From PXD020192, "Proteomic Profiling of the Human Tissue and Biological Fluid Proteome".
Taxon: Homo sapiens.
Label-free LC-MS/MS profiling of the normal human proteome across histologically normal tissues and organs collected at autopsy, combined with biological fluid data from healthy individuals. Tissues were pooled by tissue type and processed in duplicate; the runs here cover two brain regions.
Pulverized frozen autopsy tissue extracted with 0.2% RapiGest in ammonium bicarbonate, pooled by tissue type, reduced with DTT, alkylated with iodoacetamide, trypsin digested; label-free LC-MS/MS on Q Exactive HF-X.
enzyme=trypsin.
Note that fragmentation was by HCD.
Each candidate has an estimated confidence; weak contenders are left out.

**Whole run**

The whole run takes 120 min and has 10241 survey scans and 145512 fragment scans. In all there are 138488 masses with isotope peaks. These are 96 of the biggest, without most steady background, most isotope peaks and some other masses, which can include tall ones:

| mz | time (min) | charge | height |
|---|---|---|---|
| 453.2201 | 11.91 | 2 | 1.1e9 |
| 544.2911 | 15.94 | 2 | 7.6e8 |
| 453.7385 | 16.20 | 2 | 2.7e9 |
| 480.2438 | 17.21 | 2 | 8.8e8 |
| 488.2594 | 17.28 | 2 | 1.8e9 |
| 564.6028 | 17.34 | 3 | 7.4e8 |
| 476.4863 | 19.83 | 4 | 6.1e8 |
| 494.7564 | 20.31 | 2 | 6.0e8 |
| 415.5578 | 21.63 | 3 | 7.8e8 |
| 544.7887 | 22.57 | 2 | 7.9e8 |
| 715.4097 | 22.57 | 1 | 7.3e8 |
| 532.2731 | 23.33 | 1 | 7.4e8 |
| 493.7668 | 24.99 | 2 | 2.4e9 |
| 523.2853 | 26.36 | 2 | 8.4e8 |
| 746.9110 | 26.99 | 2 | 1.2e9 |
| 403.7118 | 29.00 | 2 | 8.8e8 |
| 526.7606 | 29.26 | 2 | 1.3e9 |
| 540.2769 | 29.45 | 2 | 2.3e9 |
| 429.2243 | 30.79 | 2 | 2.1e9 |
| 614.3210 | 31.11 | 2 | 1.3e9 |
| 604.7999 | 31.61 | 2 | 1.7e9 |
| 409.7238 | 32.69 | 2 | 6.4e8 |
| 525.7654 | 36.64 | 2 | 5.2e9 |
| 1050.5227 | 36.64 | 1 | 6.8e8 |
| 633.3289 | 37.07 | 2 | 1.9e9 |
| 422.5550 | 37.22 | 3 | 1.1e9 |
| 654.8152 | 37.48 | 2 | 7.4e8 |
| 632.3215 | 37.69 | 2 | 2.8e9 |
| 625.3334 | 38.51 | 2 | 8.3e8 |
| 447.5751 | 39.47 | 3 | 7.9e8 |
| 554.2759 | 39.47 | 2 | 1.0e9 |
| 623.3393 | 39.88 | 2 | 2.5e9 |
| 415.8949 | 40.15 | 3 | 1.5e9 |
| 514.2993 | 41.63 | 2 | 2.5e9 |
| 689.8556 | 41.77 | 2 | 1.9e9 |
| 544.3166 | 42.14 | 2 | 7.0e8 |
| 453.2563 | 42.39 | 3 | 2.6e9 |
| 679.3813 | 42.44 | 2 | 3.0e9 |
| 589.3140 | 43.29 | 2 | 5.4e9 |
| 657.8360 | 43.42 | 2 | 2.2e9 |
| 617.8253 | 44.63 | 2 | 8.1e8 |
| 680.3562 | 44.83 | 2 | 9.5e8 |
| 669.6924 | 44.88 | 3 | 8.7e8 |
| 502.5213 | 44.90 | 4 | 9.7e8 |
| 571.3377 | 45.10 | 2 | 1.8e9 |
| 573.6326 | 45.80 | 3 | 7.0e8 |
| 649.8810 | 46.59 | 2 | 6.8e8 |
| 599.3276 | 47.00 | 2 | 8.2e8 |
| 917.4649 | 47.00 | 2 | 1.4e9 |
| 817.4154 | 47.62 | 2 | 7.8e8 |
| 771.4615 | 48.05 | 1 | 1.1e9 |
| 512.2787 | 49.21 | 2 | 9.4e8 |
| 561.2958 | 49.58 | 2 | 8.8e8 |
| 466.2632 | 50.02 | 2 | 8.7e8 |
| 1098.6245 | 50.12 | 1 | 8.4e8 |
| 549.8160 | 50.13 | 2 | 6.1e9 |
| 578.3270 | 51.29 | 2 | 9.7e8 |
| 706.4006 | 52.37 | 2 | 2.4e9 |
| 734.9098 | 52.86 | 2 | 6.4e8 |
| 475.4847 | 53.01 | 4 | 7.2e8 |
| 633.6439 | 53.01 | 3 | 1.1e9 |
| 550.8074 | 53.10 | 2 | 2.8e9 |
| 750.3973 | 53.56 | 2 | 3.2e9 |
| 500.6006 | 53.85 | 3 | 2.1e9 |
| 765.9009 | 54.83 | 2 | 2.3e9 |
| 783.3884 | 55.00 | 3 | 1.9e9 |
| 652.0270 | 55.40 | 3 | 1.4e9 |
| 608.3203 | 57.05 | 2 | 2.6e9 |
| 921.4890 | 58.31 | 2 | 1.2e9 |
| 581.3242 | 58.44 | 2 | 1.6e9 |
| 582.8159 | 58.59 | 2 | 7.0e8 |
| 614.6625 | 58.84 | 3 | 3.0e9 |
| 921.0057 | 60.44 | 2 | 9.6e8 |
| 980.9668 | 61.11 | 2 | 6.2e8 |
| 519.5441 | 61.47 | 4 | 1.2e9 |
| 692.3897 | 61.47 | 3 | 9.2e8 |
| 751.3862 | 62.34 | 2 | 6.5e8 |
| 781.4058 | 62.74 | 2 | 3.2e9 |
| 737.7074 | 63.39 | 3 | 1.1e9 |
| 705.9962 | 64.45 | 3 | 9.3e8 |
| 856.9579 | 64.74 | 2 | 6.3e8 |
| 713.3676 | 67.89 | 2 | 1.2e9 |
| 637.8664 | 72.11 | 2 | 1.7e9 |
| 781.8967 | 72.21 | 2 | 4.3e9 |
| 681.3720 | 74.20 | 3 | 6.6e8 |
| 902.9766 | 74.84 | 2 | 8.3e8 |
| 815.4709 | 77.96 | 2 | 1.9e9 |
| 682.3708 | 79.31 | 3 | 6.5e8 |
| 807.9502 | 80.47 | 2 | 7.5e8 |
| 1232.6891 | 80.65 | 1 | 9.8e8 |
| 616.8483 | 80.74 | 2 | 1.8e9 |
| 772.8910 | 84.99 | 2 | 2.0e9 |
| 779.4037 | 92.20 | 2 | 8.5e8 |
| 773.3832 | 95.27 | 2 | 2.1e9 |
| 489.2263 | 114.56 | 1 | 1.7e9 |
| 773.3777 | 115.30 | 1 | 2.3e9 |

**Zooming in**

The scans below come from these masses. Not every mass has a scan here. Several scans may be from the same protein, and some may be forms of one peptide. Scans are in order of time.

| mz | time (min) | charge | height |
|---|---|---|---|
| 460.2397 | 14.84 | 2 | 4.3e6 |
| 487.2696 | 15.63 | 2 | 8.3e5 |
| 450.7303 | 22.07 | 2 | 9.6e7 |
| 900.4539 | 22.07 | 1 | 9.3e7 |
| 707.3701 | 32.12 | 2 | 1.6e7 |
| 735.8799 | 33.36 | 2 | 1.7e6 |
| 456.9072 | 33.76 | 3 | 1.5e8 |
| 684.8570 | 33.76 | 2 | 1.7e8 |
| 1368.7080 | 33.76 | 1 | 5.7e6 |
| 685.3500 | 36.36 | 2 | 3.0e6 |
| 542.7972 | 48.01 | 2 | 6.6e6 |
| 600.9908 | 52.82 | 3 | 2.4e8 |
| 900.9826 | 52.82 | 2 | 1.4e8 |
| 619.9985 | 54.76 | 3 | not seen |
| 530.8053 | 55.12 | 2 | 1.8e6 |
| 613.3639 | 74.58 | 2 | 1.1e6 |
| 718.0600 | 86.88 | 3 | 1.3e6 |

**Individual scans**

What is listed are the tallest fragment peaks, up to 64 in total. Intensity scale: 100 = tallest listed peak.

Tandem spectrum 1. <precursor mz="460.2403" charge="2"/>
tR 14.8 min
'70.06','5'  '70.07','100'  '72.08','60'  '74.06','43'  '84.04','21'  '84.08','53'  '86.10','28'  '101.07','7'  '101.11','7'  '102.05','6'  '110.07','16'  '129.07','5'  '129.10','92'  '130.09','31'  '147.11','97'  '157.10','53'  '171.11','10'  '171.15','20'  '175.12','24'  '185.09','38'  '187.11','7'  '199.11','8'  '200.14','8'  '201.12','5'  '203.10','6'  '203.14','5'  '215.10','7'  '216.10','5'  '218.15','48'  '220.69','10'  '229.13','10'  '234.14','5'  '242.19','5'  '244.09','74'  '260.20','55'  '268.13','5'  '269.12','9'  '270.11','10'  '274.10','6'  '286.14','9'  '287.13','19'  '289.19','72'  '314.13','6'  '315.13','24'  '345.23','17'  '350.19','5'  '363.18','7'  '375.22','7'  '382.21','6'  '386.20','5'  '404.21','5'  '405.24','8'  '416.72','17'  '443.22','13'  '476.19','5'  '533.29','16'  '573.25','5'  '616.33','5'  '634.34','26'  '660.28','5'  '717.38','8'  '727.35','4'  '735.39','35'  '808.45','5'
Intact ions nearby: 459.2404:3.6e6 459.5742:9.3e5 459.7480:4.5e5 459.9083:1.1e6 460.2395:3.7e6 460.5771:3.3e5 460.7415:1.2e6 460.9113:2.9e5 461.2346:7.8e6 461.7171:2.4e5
Fragment assignments: 70.07 (imm P), 74.06 (imm T), 84.08 (imm K-NH3), 86.10 (imm L/I), 101.11 (imm K), 129.10 (y1-H2O), 130.09 (y1-NH3), 147.11 (y1), 157.10 (a2), 185.09 (b2), 242.19 (y2-H2O), 260.20 (y2), 268.13 (b3-H2O), 274.10 (internal SAD), 286.14 (b3), 375.22 (y3), 416.72 (y8++), 533.29 (y5), 616.33 (y6-H2O), 634.34 (y6), 660.28 (b7), 717.38 (y7-H2O), 735.39 (y7)
Candidate peptides: {"SPTTSADLK": 0.99}
Protein: Breast carcinoma-amplified sequence 1 (BCAS1, O75363)

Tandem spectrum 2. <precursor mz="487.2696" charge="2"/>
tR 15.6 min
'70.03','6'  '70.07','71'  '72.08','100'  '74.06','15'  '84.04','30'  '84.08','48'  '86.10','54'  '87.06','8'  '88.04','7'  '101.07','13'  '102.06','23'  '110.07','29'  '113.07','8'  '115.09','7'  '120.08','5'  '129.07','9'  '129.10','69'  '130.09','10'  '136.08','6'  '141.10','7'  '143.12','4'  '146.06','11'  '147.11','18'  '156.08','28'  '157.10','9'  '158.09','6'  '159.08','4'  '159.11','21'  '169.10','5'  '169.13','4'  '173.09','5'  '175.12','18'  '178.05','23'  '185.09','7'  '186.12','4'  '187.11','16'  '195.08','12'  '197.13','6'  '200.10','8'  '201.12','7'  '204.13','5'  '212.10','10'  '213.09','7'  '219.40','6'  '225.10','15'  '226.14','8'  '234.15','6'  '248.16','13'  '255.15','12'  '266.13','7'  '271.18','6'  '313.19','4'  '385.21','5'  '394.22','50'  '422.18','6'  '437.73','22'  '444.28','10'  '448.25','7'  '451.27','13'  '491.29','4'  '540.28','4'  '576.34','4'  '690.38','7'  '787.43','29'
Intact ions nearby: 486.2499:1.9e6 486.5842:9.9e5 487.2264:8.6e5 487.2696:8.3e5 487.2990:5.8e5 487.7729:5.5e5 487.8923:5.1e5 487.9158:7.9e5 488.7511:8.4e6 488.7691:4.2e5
Fragment assignments: 70.07 (imm P), 72.08 (imm V), 74.06 (imm T), 84.04 (imm E-H2O), 84.08 (imm K-NH3), 87.06 (imm N), 102.06 (imm E), 129.10 (y1-H2O), 130.09 (y1-NH3), 147.11 (y1), 159.11 (a2), 169.10 (b2-H2O), 187.11 (b2), 248.16 (y2), 385.21 (y7-H2O++), 394.22 (y7++), 437.73 (y8++), 540.28 (internal PNKAE), 690.38 (y6), 787.43 (y7)
Candidate peptides: {"VSPNKAETK": 0.99}
Protein: Breast carcinoma-amplified sequence 1 (BCAS1, O75363)

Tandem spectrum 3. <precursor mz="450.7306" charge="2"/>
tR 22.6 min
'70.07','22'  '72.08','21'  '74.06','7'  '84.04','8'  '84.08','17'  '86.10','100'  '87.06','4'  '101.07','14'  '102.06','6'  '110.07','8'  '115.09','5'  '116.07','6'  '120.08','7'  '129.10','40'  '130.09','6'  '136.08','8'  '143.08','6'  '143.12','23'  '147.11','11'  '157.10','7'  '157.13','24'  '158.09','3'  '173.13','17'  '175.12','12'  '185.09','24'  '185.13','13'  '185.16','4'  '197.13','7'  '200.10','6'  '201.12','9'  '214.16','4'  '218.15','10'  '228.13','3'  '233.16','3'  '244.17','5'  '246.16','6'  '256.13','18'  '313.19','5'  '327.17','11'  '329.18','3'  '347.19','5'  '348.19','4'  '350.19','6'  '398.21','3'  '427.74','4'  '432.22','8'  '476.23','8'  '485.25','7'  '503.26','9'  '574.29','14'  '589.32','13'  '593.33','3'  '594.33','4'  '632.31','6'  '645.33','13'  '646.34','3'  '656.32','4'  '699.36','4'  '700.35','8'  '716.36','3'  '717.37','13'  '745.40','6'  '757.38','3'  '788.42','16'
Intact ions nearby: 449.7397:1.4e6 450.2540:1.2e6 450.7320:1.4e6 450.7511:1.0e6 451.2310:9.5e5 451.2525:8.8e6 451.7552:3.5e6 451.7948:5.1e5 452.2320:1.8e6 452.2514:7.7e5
Fragment assignments: 84.04 (imm E-H2O), 102.06 (imm E), 157.10 (a2), 158.09 (y1-NH3), 175.12 (y1), 185.09 (b2), 200.10 (internal AAG), 228.13 (a3), 246.16 (y2), 256.13 (b3), 327.17 (b4), 432.22 (y4), 485.25 (y5-H2O), 503.26 (y5), 574.29 (y6), 645.33 (y7), 716.36 (y8)
Candidate peptides: {"[+42.0106]-AAAAAAGEAR": 0.99}
Protein: Dihydropteridine reductase (QDPR, P09417)

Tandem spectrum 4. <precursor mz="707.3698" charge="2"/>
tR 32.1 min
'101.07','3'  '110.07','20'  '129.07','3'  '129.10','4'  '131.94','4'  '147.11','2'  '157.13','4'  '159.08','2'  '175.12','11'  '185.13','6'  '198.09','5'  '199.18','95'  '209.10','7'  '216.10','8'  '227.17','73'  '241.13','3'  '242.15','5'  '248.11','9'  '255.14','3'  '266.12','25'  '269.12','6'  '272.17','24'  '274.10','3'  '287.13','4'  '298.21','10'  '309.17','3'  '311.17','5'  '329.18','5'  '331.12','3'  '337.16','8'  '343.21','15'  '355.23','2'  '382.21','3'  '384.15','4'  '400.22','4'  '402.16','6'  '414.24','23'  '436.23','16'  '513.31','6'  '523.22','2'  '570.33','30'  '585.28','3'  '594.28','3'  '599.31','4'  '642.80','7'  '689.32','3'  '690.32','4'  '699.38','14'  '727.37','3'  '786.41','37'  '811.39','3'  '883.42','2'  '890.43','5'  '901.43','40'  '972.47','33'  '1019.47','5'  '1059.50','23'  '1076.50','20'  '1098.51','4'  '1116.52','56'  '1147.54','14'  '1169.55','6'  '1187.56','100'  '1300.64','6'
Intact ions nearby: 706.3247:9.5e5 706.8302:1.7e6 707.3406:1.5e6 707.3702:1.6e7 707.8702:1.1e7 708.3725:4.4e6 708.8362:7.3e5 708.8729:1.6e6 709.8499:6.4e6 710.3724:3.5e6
Fragment assignments: 101.07 (internal AG-CO), 129.07 (internal AG), 157.13 (internal LA-CO), 159.08 (internal SA), 175.12 (y1), 185.13 (internal LA), 198.09 (internal AGS-H2O), 199.18 (a2), 216.10 (internal AGS), 227.17 (b2), 242.15 (internal LAG), 255.14 (y2-NH3), 272.17 (y2), 274.10 (internal SAD), 287.13 (internal AGSA), 298.21 (b3), 329.18 (internal LAGS), 331.12 (internal GSAD), 343.21 (y3), 355.23 (b4), 414.24 (y4), 570.33 (y6), 585.28 (y13-H2O++), 594.28 (y13++), 699.38 (y7), 786.41 (y8), 883.42 (b10-H2O), 972.47 (y10), 1059.50 (y11), 1098.51 (y12-H2O), 1116.52 (y12), 1169.55 (y13-H2O), 1187.56 (y13), 1300.64 (y14)
Candidate peptides: {"ILAGSADSEGVAAPR": 0.99}
Protein: ProSAAS (PCSK1N, Q9UHG2)

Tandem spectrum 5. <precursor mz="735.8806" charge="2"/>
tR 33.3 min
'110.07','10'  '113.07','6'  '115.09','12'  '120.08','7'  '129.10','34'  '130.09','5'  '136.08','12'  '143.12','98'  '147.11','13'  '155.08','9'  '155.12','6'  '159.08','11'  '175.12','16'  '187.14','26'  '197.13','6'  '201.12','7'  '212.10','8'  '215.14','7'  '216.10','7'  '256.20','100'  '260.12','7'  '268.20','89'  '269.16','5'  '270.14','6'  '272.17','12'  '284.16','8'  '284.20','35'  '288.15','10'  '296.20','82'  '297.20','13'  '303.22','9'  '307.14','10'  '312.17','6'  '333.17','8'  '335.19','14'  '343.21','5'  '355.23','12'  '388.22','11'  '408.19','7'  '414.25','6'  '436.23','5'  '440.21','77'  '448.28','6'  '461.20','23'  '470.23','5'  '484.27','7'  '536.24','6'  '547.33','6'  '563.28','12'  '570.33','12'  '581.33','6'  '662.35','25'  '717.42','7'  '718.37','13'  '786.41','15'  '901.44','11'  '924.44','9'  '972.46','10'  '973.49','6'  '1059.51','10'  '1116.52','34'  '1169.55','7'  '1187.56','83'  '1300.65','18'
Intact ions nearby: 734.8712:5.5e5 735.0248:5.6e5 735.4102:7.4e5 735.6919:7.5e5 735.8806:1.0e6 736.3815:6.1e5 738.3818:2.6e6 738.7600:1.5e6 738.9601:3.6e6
Against scan 4, the neutral mass is about 57.02 Da heavier. Recurring here: scan 4's y3, y4, y8, y10, y11, y12, y13 and y14. Shifted by that mass: scan 4's b2 to 284.20, b3 to 355.23.
Fragment assignments: 143.12 (a1), 159.08 (internal SA), 175.12 (y1), 216.10 (internal AGS), 256.20 (a2), 272.17 (y2), 284.20 (b2), 343.21 (y3), 355.23 (b3), 414.25 (y4), 570.33 (b6), 786.41 (y8), 901.44 (b9), 972.46 (y10), 1059.51 (y11), 1116.52 (y12), 1169.55 (y13-H2O), 1187.56 (y13), 1300.65 (y14)
Candidate peptides: {"[+57.0215]-ILAGSADSEGVAAPR": 0.75}
Protein: ProSAAS (PCSK1N, Q9UHG2), if the peptide is right

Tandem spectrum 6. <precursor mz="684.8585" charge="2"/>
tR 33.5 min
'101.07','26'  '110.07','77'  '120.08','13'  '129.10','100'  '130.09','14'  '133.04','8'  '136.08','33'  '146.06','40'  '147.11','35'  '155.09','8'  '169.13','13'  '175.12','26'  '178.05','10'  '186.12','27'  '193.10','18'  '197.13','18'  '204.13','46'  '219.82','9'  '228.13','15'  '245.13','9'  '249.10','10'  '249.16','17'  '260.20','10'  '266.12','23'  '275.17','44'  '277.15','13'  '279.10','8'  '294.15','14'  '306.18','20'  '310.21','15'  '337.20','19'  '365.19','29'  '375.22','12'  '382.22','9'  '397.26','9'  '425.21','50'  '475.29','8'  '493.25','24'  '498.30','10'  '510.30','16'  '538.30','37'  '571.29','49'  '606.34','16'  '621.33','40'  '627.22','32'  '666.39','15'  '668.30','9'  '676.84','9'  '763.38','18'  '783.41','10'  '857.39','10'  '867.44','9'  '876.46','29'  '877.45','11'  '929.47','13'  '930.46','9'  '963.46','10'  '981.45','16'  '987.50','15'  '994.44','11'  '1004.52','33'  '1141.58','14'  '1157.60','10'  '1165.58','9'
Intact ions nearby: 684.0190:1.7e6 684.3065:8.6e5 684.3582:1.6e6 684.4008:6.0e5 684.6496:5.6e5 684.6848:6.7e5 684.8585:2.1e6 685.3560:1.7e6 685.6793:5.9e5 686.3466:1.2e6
Fragment assignments: 101.07 (a2), 110.07 (imm H), 129.10 (y1-H2O), 130.09 (y1-NH3), 133.04 (imm C(cam)), 147.11 (y1), 186.12 (y2-H2O), 204.13 (y2), 228.13 (b3), 275.17 (y3), 337.20 (a4), 365.19 (b4), 475.29 (y5), 493.25 (b5), 571.29 (y10++), 606.34 (b6), 763.38 (y7), 876.46 (y8), 963.46 (b9-H2O), 981.45 (b9), 987.50 (y9-NH3), 1004.52 (y9), 1141.58 (y10), 1165.58 (b11)
Candidate peptides: {"GAVHQLC[+57.0215]QSLAGK": 0.99}
Protein: Dihydropteridine reductase (QDPR, P09417)

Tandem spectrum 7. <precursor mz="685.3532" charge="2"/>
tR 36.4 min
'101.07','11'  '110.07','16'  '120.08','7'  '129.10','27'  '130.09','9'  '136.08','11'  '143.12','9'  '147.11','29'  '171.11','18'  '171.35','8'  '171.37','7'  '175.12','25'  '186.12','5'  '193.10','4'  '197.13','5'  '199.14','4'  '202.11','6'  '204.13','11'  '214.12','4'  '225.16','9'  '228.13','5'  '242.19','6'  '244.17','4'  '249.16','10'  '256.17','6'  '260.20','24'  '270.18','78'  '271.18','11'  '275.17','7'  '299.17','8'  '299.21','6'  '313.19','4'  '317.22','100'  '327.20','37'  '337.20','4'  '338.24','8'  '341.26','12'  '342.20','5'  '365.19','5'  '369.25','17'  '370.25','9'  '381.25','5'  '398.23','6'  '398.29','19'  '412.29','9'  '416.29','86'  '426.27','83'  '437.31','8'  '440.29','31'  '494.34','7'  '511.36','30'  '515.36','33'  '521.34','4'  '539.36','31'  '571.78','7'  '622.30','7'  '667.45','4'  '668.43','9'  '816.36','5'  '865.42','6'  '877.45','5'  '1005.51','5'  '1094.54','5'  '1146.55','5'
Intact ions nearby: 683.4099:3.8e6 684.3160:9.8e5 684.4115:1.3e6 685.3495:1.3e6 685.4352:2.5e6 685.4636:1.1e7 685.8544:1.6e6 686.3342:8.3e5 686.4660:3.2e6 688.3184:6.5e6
Relative to scan 6, the neutral mass is about 0.99 Da heavier. Shared peaks include that scan's b3, b4, y1, y2 and y3. Moved by the same mass, divided by the ion's charge: that scan's y8 to 877.45, y9 to 1005.51, y10++ to 571.78.
Fragment assignments: 101.07 (a2), 110.07 (imm H), 129.10 (y1-H2O), 130.09 (y1-NH3), 147.11 (y1), 186.12 (y2-H2O), 204.13 (y2), 228.13 (b3), 275.17 (y3), 337.20 (a4), 365.19 (b4), 370.25 (y4-H2O), 571.78 (y10++), 877.45 (y8), 1005.51 (y9)
Candidate peptides: {"GAVHQLC[+57.0215]Q[+0.9840]SLAGK": 0.70}
Protein: Dihydropteridine reductase (QDPR, P09417), if the peptide is right

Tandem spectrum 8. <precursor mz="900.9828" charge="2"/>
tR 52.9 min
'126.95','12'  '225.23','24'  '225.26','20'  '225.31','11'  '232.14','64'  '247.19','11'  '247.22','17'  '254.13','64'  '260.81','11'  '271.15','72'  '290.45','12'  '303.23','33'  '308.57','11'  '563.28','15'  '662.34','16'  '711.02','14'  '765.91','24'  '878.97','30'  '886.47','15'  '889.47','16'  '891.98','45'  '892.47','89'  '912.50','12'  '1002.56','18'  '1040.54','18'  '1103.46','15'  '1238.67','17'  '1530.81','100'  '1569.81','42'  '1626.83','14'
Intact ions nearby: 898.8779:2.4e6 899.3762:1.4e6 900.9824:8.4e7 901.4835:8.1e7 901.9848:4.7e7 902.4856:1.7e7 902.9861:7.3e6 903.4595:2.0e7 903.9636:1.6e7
Fragment assignments: 232.14 (y2), 254.13 (b2-NH3), 271.15 (b2), 563.28 (y5), 662.34 (y6), 765.91 (y15++), 889.47 (y8), 891.98 (p-H2O++), 892.47 (p-NH3++), 912.50 (b9), 1002.56 (y9), 1040.54 (b10), 1238.67 (b12), 1530.81 (y15), 1569.81 (b15), 1626.83 (b16)
Candidate peptides: {"NRPSSGSLIQVVTTEGR": 0.99}
Protein: Dihydropteridine reductase (QDPR, P09417)

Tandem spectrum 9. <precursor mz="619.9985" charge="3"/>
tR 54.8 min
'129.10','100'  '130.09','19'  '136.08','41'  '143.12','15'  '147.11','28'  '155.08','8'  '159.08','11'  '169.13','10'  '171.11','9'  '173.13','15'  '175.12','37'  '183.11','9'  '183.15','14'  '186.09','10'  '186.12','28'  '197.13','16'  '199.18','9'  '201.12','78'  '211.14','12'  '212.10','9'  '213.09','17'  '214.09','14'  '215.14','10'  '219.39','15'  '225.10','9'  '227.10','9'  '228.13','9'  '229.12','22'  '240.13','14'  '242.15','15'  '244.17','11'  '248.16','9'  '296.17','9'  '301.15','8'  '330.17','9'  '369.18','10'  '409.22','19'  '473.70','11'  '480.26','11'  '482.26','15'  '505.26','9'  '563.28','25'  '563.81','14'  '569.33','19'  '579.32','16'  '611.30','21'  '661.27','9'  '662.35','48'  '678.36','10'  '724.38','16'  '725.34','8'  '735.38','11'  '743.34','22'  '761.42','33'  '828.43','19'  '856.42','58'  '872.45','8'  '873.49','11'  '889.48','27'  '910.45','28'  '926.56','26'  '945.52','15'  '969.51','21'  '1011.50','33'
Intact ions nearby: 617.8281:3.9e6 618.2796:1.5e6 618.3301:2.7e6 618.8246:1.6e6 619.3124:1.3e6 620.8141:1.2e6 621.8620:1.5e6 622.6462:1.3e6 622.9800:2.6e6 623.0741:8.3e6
Fragment assignments: 175.12 (y1), 563.28 (y5), 662.35 (y6), 725.34 (b7-H2O), 743.34 (b7), 761.42 (y7), 828.43 (a8), 856.42 (b8), 872.45 (y8-NH3), 889.48 (y8), 969.51 (b9)
Candidate peptides: {"[+57.0215]-NRPSSGSLIQVVTTEGR": 0.25}
Protein: Dihydropteridine reductase (QDPR, P09417), if the peptide is right

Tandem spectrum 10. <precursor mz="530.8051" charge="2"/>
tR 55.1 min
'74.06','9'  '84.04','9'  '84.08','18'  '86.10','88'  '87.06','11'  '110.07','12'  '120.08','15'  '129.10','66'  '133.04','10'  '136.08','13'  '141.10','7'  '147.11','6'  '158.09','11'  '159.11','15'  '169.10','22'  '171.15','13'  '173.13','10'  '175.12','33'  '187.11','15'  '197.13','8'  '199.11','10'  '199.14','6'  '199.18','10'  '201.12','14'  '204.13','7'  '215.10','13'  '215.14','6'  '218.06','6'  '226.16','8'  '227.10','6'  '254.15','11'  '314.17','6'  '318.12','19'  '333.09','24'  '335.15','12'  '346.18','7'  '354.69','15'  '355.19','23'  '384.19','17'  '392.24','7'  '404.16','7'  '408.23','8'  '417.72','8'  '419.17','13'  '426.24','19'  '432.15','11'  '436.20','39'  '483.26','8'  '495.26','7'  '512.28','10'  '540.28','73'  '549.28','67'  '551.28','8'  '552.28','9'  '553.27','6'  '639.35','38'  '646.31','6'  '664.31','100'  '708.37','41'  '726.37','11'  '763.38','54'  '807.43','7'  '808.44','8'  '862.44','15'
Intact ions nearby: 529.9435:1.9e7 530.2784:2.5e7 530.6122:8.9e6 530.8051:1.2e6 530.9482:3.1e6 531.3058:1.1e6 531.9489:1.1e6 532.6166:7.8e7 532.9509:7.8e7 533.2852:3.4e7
Fragment assignments: 74.06 (imm T), 84.08 (imm K-NH3), 86.10 (imm L/I), 120.08 (imm F), 129.10 (y1-H2O), 147.11 (y1), 187.11 (y2-NH3), 199.18 (a2), 204.13 (y2), 417.72 (y8++)
Candidate peptides: {"LLPAVTFDGK": 0.90}
Protein: UDP-N-acetylhexosamine pyrophosphorylase-like protein 1 (UAP1L1, Q3KQV9)

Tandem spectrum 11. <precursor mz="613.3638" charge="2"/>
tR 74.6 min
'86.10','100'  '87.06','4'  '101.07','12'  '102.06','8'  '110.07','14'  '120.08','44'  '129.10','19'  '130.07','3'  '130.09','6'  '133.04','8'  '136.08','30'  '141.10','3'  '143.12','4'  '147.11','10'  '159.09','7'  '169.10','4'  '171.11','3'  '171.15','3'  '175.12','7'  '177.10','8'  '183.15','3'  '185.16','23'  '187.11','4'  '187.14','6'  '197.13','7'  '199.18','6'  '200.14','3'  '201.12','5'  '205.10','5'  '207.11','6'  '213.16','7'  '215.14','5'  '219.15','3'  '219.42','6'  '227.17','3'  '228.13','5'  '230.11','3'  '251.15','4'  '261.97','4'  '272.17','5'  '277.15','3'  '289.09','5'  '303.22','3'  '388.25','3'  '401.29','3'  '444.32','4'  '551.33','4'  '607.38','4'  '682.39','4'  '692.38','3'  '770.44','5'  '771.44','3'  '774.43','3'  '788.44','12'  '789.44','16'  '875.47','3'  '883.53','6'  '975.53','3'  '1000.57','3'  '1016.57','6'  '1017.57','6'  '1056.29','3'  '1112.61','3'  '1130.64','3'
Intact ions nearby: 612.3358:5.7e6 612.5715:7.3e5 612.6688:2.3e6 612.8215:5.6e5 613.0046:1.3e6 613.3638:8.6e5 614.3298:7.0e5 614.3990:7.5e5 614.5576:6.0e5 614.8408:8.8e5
Fragment assignments: 86.10 (imm L/I), 101.07 (imm Q), 129.10 (y1-H2O), 130.09 (y1-NH3), 136.08 (imm Y), 147.11 (y1), 187.14 (a2), 197.13 (b2-H2O), 200.14 (y2-H2O), 201.12 (y2-NH3), 215.14 (b2), 444.32 (y4), 607.38 (y5), 770.44 (y6), 883.53 (y7)
Candidate peptides: {"LTQLYYLLAK": 0.99}
Protein: ADP-ribosylhydrolase ARH1 (ADPRH, P54922)

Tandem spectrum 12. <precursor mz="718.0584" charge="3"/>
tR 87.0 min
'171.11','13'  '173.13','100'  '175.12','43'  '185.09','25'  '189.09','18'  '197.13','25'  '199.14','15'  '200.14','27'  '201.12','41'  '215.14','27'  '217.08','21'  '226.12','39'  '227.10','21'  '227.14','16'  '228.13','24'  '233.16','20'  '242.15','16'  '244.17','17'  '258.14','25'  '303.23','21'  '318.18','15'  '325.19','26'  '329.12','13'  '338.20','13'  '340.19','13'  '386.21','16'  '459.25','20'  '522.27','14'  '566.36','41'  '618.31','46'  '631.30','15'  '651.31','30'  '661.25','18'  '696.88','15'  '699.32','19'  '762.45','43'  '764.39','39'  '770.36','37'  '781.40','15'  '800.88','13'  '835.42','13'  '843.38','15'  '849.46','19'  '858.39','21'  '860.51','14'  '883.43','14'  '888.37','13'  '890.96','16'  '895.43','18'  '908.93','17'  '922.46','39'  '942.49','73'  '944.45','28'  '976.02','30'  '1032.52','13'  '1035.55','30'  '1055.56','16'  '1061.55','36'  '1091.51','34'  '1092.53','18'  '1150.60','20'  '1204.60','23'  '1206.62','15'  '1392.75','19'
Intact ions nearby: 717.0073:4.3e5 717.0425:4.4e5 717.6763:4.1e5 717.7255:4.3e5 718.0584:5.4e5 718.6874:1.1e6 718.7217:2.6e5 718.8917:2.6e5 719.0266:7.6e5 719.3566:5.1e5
Fragment assignments: 173.13 (a2), 175.12 (y1), 201.12 (b2), 258.14 (b3), 318.18 (internal GLF), 762.45 (y6), 890.96 (y15++), 976.02 (y17++), 1035.55 (y8), 1150.60 (y9)
Candidate peptides: {"TVGLFLQGGKDWSPTLYIR selected as M+1": 0.90}

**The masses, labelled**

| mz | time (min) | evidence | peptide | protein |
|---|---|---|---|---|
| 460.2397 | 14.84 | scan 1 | SPTTSADLK | BCAS1 |
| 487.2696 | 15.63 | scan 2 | VSPNKAETK | BCAS1 |
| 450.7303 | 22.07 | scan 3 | [+42.0106]-AAAAAAGEAR | QDPR |
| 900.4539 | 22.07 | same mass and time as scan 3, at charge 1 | [+42.0106]-AAAAAAGEAR | QDPR |
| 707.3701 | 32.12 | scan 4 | ILAGSADSEGVAAPR | PCSK1N |
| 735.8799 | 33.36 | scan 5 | [+57.0215]-ILAGSADSEGVAAPR (uncertain) | PCSK1N, if the peptide is right |
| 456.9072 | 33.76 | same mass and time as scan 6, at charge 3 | GAVHQLC[+57.0215]QSLAGK | QDPR |
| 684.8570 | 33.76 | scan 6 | GAVHQLC[+57.0215]QSLAGK | QDPR |
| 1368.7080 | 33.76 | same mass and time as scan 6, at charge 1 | GAVHQLC[+57.0215]QSLAGK | QDPR |
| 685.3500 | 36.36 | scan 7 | GAVHQLC[+57.0215]Q[+0.9840]SLAGK (uncertain) | QDPR, if the peptide is right |
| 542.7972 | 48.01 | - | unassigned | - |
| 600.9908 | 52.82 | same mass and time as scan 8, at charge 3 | NRPSSGSLIQVVTTEGR | QDPR |
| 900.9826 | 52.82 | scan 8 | NRPSSGSLIQVVTTEGR | QDPR |
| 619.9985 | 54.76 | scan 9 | [+57.0215]-NRPSSGSLIQVVTTEGR (only a guess) | QDPR, if the peptide is right |
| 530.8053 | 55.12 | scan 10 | LLPAVTFDGK | UAP1L1 |
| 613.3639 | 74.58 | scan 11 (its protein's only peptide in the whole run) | LTQLYYLLAK | ADPRH (rests on one peptide) |
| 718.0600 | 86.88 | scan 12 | TVGLFLQGGKDWSPTLYIR selected as M+1 | - |

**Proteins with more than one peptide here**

- Scans 1 and 2: 2 peptides of Breast carcinoma-amplified sequence 1 (BCAS1, O75363). These scans cover residues 295-303 and 314-322 of its 584 residues.
- Scans 3, 6 and 8: 3 peptides of Dihydropteridine reductase (QDPR, P09417). These scans cover residues 2-11, 155-167 and 220-236 of its 244 residues. Scans 7 and 9 may belong here too.